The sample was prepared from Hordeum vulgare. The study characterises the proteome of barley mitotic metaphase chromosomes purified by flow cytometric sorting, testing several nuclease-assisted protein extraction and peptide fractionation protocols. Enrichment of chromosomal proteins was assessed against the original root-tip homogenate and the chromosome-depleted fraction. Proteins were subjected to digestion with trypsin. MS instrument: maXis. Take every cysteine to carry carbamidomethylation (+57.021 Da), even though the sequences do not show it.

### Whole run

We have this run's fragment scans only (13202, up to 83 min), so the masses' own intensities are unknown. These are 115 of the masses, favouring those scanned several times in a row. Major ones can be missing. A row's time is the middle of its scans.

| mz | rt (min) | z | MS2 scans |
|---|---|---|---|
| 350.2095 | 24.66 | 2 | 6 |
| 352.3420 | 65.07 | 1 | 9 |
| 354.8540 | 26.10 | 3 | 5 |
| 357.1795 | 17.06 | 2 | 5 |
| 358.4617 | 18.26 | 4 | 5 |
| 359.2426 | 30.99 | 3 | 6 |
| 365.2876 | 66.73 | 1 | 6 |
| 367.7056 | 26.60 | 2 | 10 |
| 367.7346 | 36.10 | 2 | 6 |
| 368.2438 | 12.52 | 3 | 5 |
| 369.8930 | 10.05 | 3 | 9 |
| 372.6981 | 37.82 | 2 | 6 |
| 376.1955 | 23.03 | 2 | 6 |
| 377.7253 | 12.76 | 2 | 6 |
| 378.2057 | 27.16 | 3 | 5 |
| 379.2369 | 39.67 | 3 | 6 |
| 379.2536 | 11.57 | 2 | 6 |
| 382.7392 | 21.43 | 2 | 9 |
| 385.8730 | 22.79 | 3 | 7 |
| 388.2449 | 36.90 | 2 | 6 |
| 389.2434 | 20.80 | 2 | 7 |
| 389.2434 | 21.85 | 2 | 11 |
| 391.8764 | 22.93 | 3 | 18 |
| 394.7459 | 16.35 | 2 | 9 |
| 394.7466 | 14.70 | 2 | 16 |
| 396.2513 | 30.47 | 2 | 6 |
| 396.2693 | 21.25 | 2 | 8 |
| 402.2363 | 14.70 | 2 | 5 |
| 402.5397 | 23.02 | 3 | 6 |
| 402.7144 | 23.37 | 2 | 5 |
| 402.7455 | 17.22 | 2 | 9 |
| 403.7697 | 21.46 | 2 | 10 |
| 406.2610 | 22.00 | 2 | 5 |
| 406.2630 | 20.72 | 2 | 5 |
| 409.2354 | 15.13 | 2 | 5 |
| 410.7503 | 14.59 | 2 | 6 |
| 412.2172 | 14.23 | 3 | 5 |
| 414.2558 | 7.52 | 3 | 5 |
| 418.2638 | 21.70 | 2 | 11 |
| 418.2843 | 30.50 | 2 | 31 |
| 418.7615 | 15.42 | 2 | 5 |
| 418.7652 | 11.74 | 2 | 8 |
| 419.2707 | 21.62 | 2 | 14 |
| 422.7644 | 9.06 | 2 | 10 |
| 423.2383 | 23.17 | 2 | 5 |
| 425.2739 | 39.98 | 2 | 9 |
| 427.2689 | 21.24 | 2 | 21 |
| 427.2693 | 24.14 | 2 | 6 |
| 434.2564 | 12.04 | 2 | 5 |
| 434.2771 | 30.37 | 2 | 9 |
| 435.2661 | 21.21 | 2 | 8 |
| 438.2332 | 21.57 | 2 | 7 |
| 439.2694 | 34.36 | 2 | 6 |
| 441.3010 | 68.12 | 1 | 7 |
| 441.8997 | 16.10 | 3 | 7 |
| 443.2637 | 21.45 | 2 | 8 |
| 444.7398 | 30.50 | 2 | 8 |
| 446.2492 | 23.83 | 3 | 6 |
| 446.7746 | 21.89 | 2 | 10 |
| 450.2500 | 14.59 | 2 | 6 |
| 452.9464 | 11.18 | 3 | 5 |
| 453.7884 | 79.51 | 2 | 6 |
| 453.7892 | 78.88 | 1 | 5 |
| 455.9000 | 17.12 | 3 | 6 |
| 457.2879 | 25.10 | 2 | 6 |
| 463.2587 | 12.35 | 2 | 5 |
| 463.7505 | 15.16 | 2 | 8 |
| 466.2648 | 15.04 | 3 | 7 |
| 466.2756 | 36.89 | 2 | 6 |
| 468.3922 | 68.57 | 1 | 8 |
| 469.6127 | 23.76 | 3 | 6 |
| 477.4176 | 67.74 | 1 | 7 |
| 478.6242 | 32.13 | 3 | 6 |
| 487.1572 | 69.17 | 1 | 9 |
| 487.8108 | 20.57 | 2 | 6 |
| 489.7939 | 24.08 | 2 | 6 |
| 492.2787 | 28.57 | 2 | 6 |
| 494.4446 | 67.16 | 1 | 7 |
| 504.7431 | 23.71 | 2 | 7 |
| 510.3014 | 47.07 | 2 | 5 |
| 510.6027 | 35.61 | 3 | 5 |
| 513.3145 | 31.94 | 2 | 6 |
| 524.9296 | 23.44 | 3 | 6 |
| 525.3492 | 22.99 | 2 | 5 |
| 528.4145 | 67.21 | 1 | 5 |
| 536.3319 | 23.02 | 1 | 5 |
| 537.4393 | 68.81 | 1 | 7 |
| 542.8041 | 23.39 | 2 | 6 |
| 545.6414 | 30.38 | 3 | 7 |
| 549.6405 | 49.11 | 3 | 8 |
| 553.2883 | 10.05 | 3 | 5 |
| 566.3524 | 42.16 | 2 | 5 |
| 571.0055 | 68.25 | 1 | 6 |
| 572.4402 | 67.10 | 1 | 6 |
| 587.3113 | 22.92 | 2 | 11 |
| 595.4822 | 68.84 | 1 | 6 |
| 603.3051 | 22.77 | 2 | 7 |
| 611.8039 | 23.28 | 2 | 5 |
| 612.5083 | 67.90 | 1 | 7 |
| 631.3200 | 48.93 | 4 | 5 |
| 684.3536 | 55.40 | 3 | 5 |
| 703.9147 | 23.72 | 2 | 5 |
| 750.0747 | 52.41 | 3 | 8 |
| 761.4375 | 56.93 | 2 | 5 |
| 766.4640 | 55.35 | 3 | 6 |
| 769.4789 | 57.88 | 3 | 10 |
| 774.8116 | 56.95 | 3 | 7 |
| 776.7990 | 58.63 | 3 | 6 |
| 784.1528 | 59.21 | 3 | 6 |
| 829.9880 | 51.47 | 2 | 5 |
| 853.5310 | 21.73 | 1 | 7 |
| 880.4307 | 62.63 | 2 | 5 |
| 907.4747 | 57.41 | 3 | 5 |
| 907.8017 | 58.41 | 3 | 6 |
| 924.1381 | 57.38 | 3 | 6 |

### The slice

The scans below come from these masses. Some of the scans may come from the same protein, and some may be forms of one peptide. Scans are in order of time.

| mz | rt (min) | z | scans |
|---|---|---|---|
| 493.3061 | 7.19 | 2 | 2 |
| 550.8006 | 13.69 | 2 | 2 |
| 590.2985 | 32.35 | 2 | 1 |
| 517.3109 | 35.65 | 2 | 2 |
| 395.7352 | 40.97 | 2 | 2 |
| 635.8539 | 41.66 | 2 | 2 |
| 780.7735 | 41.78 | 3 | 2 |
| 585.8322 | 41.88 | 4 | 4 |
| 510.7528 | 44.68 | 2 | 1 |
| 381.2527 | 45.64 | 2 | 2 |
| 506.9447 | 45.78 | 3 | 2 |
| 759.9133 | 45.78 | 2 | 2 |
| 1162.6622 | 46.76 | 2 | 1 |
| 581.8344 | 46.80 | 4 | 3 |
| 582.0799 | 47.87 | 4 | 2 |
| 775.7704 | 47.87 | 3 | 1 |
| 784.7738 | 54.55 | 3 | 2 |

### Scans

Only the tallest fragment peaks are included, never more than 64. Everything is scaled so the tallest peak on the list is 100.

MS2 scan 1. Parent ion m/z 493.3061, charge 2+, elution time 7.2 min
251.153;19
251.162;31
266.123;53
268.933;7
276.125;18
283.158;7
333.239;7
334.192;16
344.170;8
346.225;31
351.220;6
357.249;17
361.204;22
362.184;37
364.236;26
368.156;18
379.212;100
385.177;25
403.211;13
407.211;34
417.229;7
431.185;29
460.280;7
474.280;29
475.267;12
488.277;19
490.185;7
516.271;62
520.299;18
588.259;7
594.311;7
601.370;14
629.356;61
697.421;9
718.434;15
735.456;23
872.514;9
Labelled peaks:
357.249 → y3 +LPK
735.456 → y6 +QHL
872.514 → y7 +H
251.153 → b2 +IH
379.212 → b3 +Q
516.271 → b4 +H
629.356 → b5 +L
718.434 → y6-NH3
361.204 → b3-H2O
362.184 → b3-NH3
351.220 → a3
488.277 → a4
364.236 → int(HLL)
Proposed sequence: IHQHLLPK - high
Source protein: Histone H2A (LOC123425799, F2D4K3)

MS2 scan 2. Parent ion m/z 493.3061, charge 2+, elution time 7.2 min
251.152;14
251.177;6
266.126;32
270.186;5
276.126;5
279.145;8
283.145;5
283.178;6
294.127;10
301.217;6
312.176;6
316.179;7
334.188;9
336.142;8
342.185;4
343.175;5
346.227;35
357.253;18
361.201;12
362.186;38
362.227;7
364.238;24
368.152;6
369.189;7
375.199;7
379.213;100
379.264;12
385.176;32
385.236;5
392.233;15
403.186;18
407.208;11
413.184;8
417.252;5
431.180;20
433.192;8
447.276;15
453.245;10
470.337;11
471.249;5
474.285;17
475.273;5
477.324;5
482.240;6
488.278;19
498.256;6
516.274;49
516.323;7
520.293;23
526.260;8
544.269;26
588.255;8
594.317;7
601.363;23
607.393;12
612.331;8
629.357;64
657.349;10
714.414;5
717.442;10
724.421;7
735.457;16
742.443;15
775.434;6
The same precursor as scan 1 and at about the same time. Shared peaks include scan 1's b2, b3, b4, b5, y3 and y6.
Labelled peaks:
357.253 → y3 +LPK
470.337 → y4 +L
607.393 → y5 +H
735.457 → y6 +Q
251.152 → b2 +IH
379.213 → b3 +Q
516.274 → b4 +H
629.357 → b5 +L
742.443 → b6 +L
361.201 → b3-H2O
362.186 → b3-NH3
498.256 → b4-H2O
612.331 → b5-NH3
724.421 → b6-H2O
488.278 → a4
601.363 → a5
266.126 → int(HQ)
364.238 → int(HLL)
403.186 → int(HQH)
Proposed sequence: IHQHLLPK - very high
Source protein: Histone H2A (LOC123425799, F2D4K3)

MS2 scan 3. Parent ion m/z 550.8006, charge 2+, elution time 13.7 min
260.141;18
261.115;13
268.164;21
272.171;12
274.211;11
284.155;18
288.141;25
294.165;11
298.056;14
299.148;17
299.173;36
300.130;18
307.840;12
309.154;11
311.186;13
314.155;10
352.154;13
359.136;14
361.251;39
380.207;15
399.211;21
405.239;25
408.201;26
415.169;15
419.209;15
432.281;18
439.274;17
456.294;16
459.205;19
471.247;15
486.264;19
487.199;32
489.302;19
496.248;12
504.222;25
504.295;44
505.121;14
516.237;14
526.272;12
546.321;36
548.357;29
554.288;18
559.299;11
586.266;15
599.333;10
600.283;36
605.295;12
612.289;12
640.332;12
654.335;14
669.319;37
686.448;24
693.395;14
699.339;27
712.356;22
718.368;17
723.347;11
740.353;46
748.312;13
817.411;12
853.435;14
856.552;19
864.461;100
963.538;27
Labelled peaks:
361.251 → y3 +LTK
432.281 → y4 +A
489.302 → y5 +G
546.321 → y6 +G
693.395 → y7 +F
864.461 → y9 +GN
963.538 → y10 +V
408.201 → b4
612.289 → b6 +FG
669.319 → b7 +G
740.353 → b8 +A
853.435 → b9 +L
380.207 → a4
712.356 → a8
299.173 → int(GGAL)
Proposed sequence: HVGNFGGALTK - very high
Source protein: YbaK/aminoacyl-tRNA synthetase-associated domain-containing protein (LOC123402571, A0A8I6Y6U9)

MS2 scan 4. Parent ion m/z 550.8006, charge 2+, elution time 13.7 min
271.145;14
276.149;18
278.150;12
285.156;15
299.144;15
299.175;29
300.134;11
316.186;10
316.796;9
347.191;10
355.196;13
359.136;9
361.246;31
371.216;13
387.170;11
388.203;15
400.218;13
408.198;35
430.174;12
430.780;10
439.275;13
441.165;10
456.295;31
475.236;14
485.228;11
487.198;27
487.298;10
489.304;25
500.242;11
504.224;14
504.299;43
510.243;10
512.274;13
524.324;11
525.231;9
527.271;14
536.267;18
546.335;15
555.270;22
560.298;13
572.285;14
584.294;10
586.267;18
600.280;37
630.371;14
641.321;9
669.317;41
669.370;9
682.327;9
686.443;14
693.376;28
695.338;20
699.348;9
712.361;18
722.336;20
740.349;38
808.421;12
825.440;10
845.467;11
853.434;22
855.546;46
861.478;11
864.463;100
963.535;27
Same precursor as scan 3 and at about the same time. Recurring here: that scan's b7, b8, b9, y3, y5, y6, y9 and y10.
Labelled peaks:
361.246 → y3 +LTK
489.304 → y5 +GA
546.335 → y6 +G
864.463 → y9 +GNF
963.535 → y10 +V
408.198 → b4
555.270 → b5 +F
669.317 → b7 +GG
740.349 → b8 +A
853.434 → b9 +L
276.149 → b3-H2O
722.336 → b8-H2O
527.271 → a5
641.321 → a7
825.440 → a9
299.175 → int(GGAL)
Proposed sequence: HVGNFGGALTK - very high
Source protein: YbaK/aminoacyl-tRNA synthetase-associated domain-containing protein (LOC123402571, A0A8I6Y6U9)

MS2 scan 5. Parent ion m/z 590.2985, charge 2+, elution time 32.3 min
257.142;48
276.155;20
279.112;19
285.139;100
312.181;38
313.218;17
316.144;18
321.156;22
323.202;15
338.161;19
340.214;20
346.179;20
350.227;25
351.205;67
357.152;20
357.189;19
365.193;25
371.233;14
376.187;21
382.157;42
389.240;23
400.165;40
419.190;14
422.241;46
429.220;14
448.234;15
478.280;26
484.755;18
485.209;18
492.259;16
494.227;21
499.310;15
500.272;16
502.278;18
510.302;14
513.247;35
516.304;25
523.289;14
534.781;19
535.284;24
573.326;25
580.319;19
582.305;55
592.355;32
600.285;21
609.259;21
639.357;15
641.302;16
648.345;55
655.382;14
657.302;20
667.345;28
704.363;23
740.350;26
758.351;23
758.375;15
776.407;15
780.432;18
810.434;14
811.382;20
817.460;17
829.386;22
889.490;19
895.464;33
Labelled peaks:
351.205 → y3 +FGK
422.241 → y4 +A
523.289 → y5 +T
580.319 → y6 +G
667.345 → y7 +S
780.432 → y8 +L
895.464 → y9 +D
448.234 → y9++
285.139 → b2 +HF
400.165 → b3 +D
513.247 → b4 +L
600.285 → b5 +S
657.302 → b6 +G
758.351 → b7 +T
829.386 → b8 +A
382.157 → b3-H2O
740.350 → b7-H2O
811.382 → b8-H2O
257.142 → a2
376.187 → int(FDL)
Proposed sequence: HFDLSGTAFGK - very high
Source protein: Uncharacterized protein (LOC123449978, A0A287Q147)

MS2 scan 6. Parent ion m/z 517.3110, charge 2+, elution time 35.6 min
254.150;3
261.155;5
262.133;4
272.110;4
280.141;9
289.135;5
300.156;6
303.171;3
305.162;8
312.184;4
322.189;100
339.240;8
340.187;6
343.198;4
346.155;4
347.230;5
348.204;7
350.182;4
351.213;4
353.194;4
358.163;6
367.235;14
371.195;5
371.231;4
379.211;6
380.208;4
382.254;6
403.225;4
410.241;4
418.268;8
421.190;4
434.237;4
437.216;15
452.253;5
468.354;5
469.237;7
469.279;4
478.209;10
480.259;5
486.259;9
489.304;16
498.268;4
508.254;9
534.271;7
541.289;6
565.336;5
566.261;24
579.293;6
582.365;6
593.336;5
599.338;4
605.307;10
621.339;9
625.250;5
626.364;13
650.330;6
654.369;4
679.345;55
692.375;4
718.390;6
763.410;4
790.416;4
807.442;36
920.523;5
Labelled peaks:
322.189 → y2 +FR
437.216 → y3 +D
566.261 → y4 +E
679.345 → y5 +L
807.442 → y6 +K
920.523 → y7 +L
468.354 → b4
305.162 → y2-NH3
790.416 → y6-NH3
452.253 → y7-NH3++
348.204 → b6-NH3++
358.163 → int(LED)
371.231 → int(KLE)
486.259 → int(KLED)
Proposed sequence: ILKLEDFR - very high
Source protein: YbaK/aminoacyl-tRNA synthetase-associated domain-containing protein (LOC123402571, A0A8I6Y6U9)

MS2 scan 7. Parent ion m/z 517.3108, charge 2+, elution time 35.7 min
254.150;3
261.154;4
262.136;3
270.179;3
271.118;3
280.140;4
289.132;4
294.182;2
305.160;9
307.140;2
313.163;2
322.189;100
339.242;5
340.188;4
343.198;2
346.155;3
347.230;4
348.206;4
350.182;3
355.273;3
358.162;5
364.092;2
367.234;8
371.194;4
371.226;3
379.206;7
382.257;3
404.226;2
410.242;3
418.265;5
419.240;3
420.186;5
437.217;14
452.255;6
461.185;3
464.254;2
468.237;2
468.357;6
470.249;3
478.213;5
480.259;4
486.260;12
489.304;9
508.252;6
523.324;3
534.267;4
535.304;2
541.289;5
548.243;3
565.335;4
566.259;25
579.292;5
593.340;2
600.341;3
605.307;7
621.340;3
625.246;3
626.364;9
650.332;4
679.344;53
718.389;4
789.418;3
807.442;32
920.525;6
The same precursor as scan 6 and at about the same time. Shared peaks include scan 6's b4, y2, y3, y4, y5, y6 and y7.
Labelled peaks:
322.189 → y2 +FR
437.217 → y3 +D
566.259 → y4 +E
679.344 → y5 +L
807.442 → y6 +K
404.226 → y6++
920.525 → y7 +L
355.273 → b3 +ILK
468.357 → b4 +L
305.160 → y2-NH3
420.186 → y3-NH3
452.255 → y7-NH3++
348.206 → b6-NH3++
358.162 → int(LED)
486.260 → int(KLED)
Proposed sequence: ILKLEDFR - very high
Source protein: YbaK/aminoacyl-tRNA synthetase-associated domain-containing protein (LOC123402571, A0A8I6Y6U9)

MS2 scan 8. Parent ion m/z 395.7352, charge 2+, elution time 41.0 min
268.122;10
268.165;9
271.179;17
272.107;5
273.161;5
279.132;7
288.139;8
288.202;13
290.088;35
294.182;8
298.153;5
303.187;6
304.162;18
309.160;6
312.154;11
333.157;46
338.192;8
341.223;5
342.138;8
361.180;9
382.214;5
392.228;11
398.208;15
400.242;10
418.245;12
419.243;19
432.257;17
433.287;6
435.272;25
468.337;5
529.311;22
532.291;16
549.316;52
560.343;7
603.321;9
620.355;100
Labelled peaks:
288.202 → y2 +LR
435.272 → y3 +F
549.316 → y4 +N
620.355 → y5 +A
271.179 → y2-NH3
418.245 → y3-NH3
532.291 → y4-NH3
603.321 → y5-NH3
333.157 → int(ANF)
Proposed sequence: GLANFLR - low or GIANFLR - low
Source protein: NADH dehydrogenase [ubiquinone] 1 alpha subcomplex subunit 12 (LOC123436971, A0A8I6X5V1)

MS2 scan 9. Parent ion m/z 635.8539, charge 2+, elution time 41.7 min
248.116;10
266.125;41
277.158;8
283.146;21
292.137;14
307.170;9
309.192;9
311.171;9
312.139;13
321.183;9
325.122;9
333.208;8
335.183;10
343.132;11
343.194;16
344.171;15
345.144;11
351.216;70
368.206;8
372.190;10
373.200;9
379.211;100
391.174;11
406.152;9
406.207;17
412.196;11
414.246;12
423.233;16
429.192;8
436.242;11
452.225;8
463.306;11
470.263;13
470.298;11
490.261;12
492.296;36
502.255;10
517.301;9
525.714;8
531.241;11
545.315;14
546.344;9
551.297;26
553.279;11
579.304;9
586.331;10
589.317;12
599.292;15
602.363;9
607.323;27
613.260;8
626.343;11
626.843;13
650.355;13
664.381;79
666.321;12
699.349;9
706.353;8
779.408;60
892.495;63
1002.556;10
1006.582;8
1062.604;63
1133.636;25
Labelled peaks:
423.233 → y3 +FTR
551.297 → y4 +Q
664.381 → y5 +I
779.408 → y6 +D
892.495 → y7 +I
1062.604 → y9 +GI
1133.636 → y10 +A
266.125 → b3 +HAG
379.211 → b4 +I
492.296 → b5 +I
607.323 → b6 +D
406.207 → y3-NH3
248.116 → b3-H2O
589.317 → b6-H2O
351.216 → a4
626.843 → precursor-H2O++
470.263 → int(IDIQ)
Proposed sequence: HAGIIDIQFTR - very high
Source protein: Uncharacterized protein (LOC123449978, A0A287Q147)

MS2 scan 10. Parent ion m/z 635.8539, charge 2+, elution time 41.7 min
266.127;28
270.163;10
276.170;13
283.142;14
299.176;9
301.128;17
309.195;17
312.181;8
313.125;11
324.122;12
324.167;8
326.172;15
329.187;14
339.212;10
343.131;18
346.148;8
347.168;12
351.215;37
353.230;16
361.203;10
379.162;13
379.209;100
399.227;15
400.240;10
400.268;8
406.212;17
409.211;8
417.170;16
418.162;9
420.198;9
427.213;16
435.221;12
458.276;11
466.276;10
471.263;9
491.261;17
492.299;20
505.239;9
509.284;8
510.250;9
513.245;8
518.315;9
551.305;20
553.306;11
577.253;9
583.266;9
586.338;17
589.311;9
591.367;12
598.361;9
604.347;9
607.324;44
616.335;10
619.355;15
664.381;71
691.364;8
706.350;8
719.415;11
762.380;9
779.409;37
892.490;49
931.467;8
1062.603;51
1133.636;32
Same precursor as scan 9 and at about the same time. Shared peaks include scan 9's b5, b6, y4, y5, y6, y7, y9 and y10.
Labelled peaks:
276.170 → y2 +TR
551.305 → y4 +QF
664.381 → y5 +I
779.409 → y6 +D
892.490 → y7 +I
1062.603 → y9 +GI
1133.636 → y10 +A
266.127 → b3 +HAG
379.209 → b4 +I
492.299 → b5 +I
607.324 → b6 +D
406.212 → y3-NH3
762.380 → y6-NH3
361.203 → b4-H2O
589.311 → b6-H2O
351.215 → a4
399.227 → int(GIID)
Proposed sequence: HAGIIDIQFTR - very high
Source protein: Uncharacterized protein (LOC123449978, A0A287Q147)

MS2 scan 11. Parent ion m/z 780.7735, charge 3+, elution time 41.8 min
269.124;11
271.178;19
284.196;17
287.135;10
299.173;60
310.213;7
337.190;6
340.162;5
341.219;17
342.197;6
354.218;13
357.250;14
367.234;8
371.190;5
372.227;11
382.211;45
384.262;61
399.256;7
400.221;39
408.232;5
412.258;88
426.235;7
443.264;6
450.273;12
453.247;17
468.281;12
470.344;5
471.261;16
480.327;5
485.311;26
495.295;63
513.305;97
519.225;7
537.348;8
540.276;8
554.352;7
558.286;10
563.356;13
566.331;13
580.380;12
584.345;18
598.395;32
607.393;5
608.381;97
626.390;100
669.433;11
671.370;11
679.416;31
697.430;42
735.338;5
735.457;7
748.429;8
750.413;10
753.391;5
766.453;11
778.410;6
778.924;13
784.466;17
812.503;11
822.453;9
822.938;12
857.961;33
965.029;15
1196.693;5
Compared with scan 2, the neutral mass is about 1354.70 Da heavier. The peaks in common include scan 2's y3, y5 and y6.
Labelled peaks:
357.250 → y3 +LPK
607.393 → y5 +HL
735.457 → y6 +Q
1196.693 → y10
750.413 → y13++ +GVM(ox)
778.924 → y14++ +G
822.453 → y15++ +S
857.961 → y16++ +A
965.029 → y18++ +TI
284.196 → b3 +LLG
341.219 → b4 +G
412.258 → b5 +A
513.305 → b6 +T
626.390 → b7 +I
697.430 → b8 +A
784.466 → b9 +S
495.295 → b6-H2O
608.381 → b7-H2O
679.416 → b8-H2O
766.453 → b9-H2O
384.262 → a5
485.311 → a6
598.395 → a7
669.433 → a8
287.135 → int(GGAT)
299.173 → int(LGGA)
Proposed sequence: LLGGATIASGGVM(ox)PNIHQHLLPK - very high
Source protein: Histone H2A (LOC123425799, F2D4K3)

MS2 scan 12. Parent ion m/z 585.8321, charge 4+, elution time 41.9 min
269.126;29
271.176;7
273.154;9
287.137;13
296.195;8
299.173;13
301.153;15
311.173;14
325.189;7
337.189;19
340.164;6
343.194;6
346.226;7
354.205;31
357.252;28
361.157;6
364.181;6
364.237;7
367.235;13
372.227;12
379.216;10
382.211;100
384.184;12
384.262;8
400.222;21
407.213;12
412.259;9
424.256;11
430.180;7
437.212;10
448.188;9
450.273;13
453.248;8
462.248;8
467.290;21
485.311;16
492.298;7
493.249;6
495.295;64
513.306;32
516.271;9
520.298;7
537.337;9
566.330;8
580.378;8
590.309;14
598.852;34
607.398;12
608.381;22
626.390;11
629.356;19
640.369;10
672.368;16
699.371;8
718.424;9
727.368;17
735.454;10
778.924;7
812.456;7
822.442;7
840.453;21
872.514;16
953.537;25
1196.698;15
The same neutral mass as scan 11, in a different charge state and at about the same time. The peaks in common include scan 11's b6, b7, y3, y5, y6, y10, y14++ and y15++.
Labelled peaks:
357.252 → y3 +LPK
607.398 → y5 +HL
735.454 → y6 +Q
872.514 → y7 +H
1196.698 → y10 +PNI
598.852 → y10++
672.368 → y11++ +M(ox)
778.924 → y14++ +GGV
822.442 → y15++ +S
412.259 → b5
513.306 → b6 +T
626.390 → b7 +I
718.424 → y6-NH3
640.369 → y11-CH4SO++
495.295 → b6-H2O
608.381 → b7-H2O
384.262 → a5
485.311 → a6
287.137 → int(GGAT)
299.173 → int(LGGA)
301.153 → int(SGGV)
325.189 → int(PNI)
361.157 → int(GGVM(ox))
364.237 → int(HLL)
462.248 → int(PNIH)
492.298 → int(QHLL)
516.271 → int(IHQH)
590.309 → int(PNIHQ)
727.368 → int(PNIHQH)
Proposed sequence: LLGGATIASGGVM(ox)PNIHQHLLPK - very high
Source protein: Histone H2A (LOC123425799, F2D4K3)

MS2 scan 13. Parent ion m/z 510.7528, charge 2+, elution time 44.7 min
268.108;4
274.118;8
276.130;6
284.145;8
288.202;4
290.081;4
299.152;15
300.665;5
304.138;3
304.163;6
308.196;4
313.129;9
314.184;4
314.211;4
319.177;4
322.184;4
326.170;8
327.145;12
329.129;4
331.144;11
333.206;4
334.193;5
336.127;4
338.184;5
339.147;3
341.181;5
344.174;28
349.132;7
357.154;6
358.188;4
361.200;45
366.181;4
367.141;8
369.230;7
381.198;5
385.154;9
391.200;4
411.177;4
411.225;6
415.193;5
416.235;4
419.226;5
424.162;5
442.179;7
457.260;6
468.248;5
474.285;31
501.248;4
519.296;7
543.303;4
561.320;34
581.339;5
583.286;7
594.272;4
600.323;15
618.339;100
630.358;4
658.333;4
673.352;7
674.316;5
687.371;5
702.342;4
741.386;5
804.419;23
Labelled peaks:
361.200 → y2 +WR
474.285 → y3 +I
561.320 → y4 +S
618.339 → y5 +G
804.419 → y6 +W
344.174 → y2-NH3
457.260 → y3-NH3
543.303 → y4-H2O
600.323 → y5-H2O
300.665 → y5-H2O++
385.154 → b3-H2O
442.179 → b4-H2O
274.118 → int(SW)
313.129 → int(SWG-H2O)
331.144 → int(SWG)
Proposed sequence: ESWGSIWR - very high
Source protein: Uncharacterized protein (LOC123449978, A0A287Q147)

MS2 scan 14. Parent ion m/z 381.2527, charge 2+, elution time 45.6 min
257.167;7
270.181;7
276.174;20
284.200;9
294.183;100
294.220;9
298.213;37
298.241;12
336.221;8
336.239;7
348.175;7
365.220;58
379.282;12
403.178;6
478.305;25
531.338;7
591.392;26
Labelled peaks:
294.183 → y2 +FK
365.220 → y3 +A
478.305 → y4 +L
591.392 → y5 +I
284.200 → b3 +GLI
276.174 → y2-H2O
298.213 → int(ILA)
Proposed sequence: GLILAFK - very high
Source protein: Predicted protein (LOC123427127, F2DIB4)

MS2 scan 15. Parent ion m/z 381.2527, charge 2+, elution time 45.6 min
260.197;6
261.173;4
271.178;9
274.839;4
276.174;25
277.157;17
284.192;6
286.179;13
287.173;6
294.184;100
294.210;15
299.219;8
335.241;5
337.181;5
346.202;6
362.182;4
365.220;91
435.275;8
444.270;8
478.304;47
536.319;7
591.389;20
The same precursor as scan 14 and at about the same time. Shared peaks include that scan's y2, y3, y4 and y5.
Labelled peaks:
294.184 → y2 +FK
365.220 → y3 +A
478.304 → y4 +L
591.389 → y5 +I
276.174 → y2-H2O
277.157 → y2-NH3
Proposed sequence: GLILAFK - very high
Source protein: Predicted protein (LOC123427127, F2DIB4)

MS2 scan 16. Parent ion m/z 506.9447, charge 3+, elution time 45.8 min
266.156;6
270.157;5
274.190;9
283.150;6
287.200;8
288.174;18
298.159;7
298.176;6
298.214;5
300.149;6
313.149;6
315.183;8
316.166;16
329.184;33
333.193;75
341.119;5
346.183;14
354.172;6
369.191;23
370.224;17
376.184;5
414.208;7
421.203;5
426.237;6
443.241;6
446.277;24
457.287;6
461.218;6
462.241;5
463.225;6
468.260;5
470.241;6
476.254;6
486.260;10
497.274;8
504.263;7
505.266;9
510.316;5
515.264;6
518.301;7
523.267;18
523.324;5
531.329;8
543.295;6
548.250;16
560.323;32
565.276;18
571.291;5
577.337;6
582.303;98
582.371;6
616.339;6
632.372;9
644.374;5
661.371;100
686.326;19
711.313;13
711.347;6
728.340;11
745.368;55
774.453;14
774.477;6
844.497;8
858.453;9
Labelled peaks:
333.193 → y2 +WK
446.277 → y3 +I
560.323 → y4 +N
661.371 → y5 +T
774.453 → y6 +L
370.224 → b3 +NVR
582.303 → b5 +PD
745.368 → b6 +Y
858.453 → b7 +L
315.183 → y2-H2O
316.166 → y2-NH3
543.295 → y4-NH3
565.276 → b5-NH3
728.340 → b6-NH3
329.184 → int(LTN)
369.191 → int(RPD)
468.260 → int(VRPD)
515.264 → int(TNIW)
Proposed sequence: NVRPDYLTNIWK - very high
Source protein: Superoxide dismutase (LOC123428270, A0A8I7B8E9)

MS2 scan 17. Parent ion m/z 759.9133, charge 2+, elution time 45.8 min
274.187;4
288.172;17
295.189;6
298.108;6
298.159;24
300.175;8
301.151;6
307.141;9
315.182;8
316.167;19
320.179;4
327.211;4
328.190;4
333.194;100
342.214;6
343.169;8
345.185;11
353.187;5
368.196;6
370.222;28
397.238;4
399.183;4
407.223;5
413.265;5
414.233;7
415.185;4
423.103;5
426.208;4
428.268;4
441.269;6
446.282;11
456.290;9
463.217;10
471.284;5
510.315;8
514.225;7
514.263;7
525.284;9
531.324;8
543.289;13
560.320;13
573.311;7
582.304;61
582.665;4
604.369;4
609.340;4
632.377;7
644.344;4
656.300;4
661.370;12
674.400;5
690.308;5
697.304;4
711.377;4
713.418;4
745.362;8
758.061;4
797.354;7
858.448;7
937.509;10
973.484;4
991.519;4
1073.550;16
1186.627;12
Same neutral mass as scan 16, in a different charge state and at about the same time. Shared peaks include scan 16's b3, b5, b6, b7, y2, y3, y4 and y5.
Labelled peaks:
333.194 → y2 +WK
446.282 → y3 +I
560.320 → y4 +N
661.370 → y5 +T
937.509 → y7 +YL
370.222 → b3 +NVR
582.304 → b5 +PD
745.362 → b6 +Y
858.448 → b7 +L
1073.550 → b9 +TN
1186.627 → b10 +I
315.182 → y2-H2O
316.167 → y2-NH3
428.268 → y3-H2O
543.289 → y4-NH3
644.344 → y5-NH3
300.175 → int(IW)
Proposed sequence: NVRPDYLTNIWK - very high
Source protein: Superoxide dismutase (LOC123428270, A0A8I7B8E9)

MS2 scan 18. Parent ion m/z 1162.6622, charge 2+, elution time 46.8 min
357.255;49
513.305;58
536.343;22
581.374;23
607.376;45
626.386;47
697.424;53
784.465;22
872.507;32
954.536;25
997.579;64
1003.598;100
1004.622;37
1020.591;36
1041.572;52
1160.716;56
Compared with scan 11, the neutral mass is about 15.99 Da lighter. The peaks in common include scan 11's b6, b7, b8, b9 and y3.
Labelled peaks:
357.255 → y3 +LPK
872.507 → y7
513.305 → b6
626.386 → b7 +I
697.424 → b8 +A
784.465 → b9 +S
997.579 → b12 +GGV
Proposed sequence: LLGGATIASGGVMPNIHQHLLPK - high
Source protein: Histone H2A (LOC123425799, F2D4K3)

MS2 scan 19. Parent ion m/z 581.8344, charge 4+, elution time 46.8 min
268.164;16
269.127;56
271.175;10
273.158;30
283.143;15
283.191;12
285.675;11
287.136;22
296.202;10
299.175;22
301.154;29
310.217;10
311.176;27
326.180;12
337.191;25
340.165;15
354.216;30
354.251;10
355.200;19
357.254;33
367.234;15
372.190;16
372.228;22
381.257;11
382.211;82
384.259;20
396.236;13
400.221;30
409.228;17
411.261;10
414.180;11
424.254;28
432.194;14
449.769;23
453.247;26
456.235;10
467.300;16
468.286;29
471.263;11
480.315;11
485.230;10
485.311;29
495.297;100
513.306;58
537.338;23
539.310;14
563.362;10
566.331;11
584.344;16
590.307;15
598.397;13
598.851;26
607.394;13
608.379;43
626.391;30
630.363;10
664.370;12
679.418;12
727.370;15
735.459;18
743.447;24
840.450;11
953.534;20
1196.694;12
Same neutral mass as scan 18, at another charge and at about the same time. The peaks in common include scan 18's b6, b7 and y3.
Labelled peaks:
357.254 → y3 +LPK
607.394 → y5 +HL
735.459 → y6 +Q
1196.694 → y10
598.851 → y10++
664.370 → y11++ +M
513.306 → b6
626.391 → b7 +I
495.297 → b6-H2O
608.379 → b7-H2O
679.418 → b8-H2O
485.311 → a6
598.397 → a7
287.136 → int(GGAT)
299.175 → int(LGGA)
301.154 → int(SGGV)
590.307 → int(PNIHQ)
727.370 → int(PNIHQH)
Proposed sequence: LLGGATIASGGVMPNIHQHLLPK - high
Source protein: Histone H2A (LOC123425799, F2D4K3)

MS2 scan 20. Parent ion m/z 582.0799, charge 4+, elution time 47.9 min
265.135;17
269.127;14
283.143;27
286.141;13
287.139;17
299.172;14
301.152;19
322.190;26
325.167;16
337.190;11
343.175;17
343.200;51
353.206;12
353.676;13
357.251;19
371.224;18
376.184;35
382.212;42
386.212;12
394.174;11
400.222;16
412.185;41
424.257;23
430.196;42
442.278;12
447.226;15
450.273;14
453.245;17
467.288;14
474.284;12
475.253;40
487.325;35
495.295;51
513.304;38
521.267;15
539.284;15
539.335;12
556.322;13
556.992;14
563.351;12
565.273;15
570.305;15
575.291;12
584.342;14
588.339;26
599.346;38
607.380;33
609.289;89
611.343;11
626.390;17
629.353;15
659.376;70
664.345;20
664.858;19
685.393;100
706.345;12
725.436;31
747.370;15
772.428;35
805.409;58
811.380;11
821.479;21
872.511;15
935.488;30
Against scan 18, the neutral mass is about 0.98 Da heavier. Shared peaks include that scan's b6, b7, y3 and y7.
Labelled peaks:
357.251 → y3 +LPK
872.511 → y7
599.346 → y10++ +PN(deam)I
664.858 → y11++ +M
513.304 → b6
626.390 → b7 +I
495.295 → b6-H2O
Proposed sequence: LLGGATIASGGVMPN(deam)IHQHLLPK - moderate
Source protein: Histone H2A (LOC123425799, F2D4K3), if the peptide is right

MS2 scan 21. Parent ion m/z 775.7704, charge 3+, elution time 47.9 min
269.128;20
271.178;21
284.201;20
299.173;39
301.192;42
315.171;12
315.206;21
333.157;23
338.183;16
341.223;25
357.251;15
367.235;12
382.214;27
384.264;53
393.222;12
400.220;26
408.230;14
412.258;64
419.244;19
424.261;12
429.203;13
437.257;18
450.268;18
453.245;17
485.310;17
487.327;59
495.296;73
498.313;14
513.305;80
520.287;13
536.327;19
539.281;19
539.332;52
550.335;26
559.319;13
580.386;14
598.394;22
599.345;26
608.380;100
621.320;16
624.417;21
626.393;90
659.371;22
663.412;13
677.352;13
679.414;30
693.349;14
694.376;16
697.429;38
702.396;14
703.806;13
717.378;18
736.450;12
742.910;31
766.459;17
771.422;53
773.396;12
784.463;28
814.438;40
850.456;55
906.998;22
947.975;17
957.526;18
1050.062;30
Relative to scan 18, this peptide measures about 0.98 Da heavier. Shared peaks include that scan's b6, b7, b8, b9 and y3.
Labelled peaks:
357.251 → y3 +LPK
736.450 → y6 +Q(deam)HL
437.257 → y7++ +H
599.345 → y10++ +PNI
742.910 → y13++ +GVM
771.422 → y14++ +G
850.456 → y16++ +AS
906.998 → y17++ +I
957.526 → y18++ +T
1050.062 → y21++ +GGA
284.201 → b3 +LLG
341.223 → b4 +G
412.258 → b5 +A
513.305 → b6 +T
626.393 → b7 +I
697.429 → b8 +A
784.463 → b9 +S
495.296 → b6-H2O
608.380 → b7-H2O
679.414 → b8-H2O
766.459 → b9-H2O
384.264 → a5
485.310 → a6
598.394 → a7
299.173 → int(LGGA)
Proposed sequence: LLGGATIASGGVMPNIHQ(deam)HLLPK - low or LLGGATIASGGVMPN(deam)IHQHLLPK - low
Source protein: Histone H2A (LOC123425799, F2D4K3)

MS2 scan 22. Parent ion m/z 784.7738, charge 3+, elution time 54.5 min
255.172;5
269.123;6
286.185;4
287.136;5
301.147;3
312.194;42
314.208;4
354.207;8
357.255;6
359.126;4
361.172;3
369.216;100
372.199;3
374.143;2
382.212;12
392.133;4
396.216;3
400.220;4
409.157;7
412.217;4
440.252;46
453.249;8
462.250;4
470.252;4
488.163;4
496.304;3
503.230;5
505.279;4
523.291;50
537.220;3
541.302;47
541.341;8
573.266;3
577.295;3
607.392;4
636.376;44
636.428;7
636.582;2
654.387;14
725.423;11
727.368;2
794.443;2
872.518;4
Labelled peaks:
357.255 → y3 +LPK
607.392 → y5 +HL
872.518 → y7 +HQ
255.172 → b2 +(fo)-LL
312.194 → b3 +G
369.216 → b4 +G
440.252 → b5 +A
541.302 → b6 +T
654.387 → b7 +I
725.423 → b8 +A
523.291 → b6-H2O
636.376 → b7-H2O
794.443 → b9-H2O
287.136 → int(GGAT)
462.250 → int(PNIH)
727.368 → int(PNIHQH)
Proposed sequence: (fo)-LLGGATIASGGVMPNIHQHLLPK - low
Source protein: Histone H2A (LOC123425799, F2D4K3), if the peptide is right

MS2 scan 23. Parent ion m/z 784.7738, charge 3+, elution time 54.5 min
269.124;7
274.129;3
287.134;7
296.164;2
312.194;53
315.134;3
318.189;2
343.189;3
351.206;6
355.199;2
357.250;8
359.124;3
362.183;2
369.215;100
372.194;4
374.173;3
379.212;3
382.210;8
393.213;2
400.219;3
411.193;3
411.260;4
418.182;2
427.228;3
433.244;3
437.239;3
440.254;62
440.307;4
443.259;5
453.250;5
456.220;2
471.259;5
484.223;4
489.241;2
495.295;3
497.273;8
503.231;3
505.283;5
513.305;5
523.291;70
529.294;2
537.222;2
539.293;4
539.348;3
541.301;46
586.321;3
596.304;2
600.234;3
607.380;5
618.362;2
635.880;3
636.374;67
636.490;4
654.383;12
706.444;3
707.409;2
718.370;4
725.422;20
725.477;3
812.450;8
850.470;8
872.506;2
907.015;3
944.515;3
Labelled peaks:
357.250 → y3 +LPK
872.506 → y7
312.194 → b3 +(fo)-LLG
369.215 → b4 +G
440.254 → b5 +A
541.301 → b6 +T
654.383 → b7 +I
725.422 → b8 +A
812.450 → b9 +S
351.206 → b4-H2O
523.291 → b6-H2O
636.374 → b7-H2O
707.409 → b8-H2O
513.305 → a6
287.134 → int(GGAT)
379.212 → int(IHQ)
Proposed sequence: (fo)-LLGGATIASGGVMPNIHQHLLPK - low
Source protein: Histone H2A (LOC123425799, F2D4K3), if the peptide is right

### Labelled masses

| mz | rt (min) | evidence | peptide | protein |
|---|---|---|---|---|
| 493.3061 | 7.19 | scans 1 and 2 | IHQHLLPK | Histone H2A (F2D4K3) |
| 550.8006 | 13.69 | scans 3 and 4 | HVGNFGGALTK | YbaK/aminoacyl-tRNA synthetase-associated domain-containing protein (A0A8I6Y6U9) |
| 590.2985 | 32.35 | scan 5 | HFDLSGTAFGK | Uncharacterized protein (A0A287Q147) |
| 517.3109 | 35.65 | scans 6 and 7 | ILKLEDFR | YbaK/aminoacyl-tRNA synthetase-associated domain-containing protein (A0A8I6Y6U9) |
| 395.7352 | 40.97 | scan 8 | GLANFLR (I or L uncertain) | NADH dehydrogenase [ubiquinone] 1 alpha subcomplex subunit 12 (A0A8I6X5V1) |
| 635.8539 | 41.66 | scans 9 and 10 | HAGIIDIQFTR | Uncharacterized protein (A0A287Q147) |
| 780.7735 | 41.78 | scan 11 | LLGGATIASGGVM(ox)PNIHQHLLPK | Histone H2A (F2D4K3) |
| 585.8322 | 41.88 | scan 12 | LLGGATIASGGVM(ox)PNIHQHLLPK | Histone H2A (F2D4K3) |
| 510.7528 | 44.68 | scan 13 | ESWGSIWR | Uncharacterized protein (A0A287Q147) |
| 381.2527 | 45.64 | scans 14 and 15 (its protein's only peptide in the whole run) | GLILAFK | Predicted protein (F2DIB4) (rests on one peptide) |
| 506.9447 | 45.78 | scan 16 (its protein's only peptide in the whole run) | NVRPDYLTNIWK | Superoxide dismutase (A0A8I7B8E9) (rests on one peptide) |
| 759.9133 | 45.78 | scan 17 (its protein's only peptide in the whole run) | NVRPDYLTNIWK | Superoxide dismutase (A0A8I7B8E9) (rests on one peptide) |
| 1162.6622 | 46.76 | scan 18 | LLGGATIASGGVMPNIHQHLLPK | Histone H2A (F2D4K3) |
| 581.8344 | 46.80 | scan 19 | LLGGATIASGGVMPNIHQHLLPK | Histone H2A (F2D4K3) |
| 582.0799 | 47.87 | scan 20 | LLGGATIASGGVMPN(deam)IHQHLLPK (uncertain) | Histone H2A (F2D4K3), if the peptide is right |
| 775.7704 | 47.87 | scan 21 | LLGGATIASGGVMPNIHQ(deam)HLLPK (site uncertain) | Histone H2A (F2D4K3) |
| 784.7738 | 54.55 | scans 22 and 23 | (fo)-LLGGATIASGGVMPNIHQHLLPK (only a guess) | Histone H2A (F2D4K3), if the peptide is right |

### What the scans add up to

- Scans 1, 2, 11, 12, 18, 19 and 21: 2 peptides of Histone H2A (LOC123425799, F2D4K3). These scans cover residues 98-120 of its 135 residues. Scans 20, 22 and 23 may belong here too.
- Scans 3, 4, 6 and 7: 2 peptides of YbaK/aminoacyl-tRNA synthetase-associated domain-containing protein (LOC123402571, A0A8I6Y6U9). These scans cover residues 77-87 and 317-324 of its 366 residues.
- Scans 5, 9, 10 and 13: 3 peptides of Uncharacterized protein (LOC123449978, A0A287Q147). These scans cover residues 150-160, 172-182 and 241-248 of its 294 residues.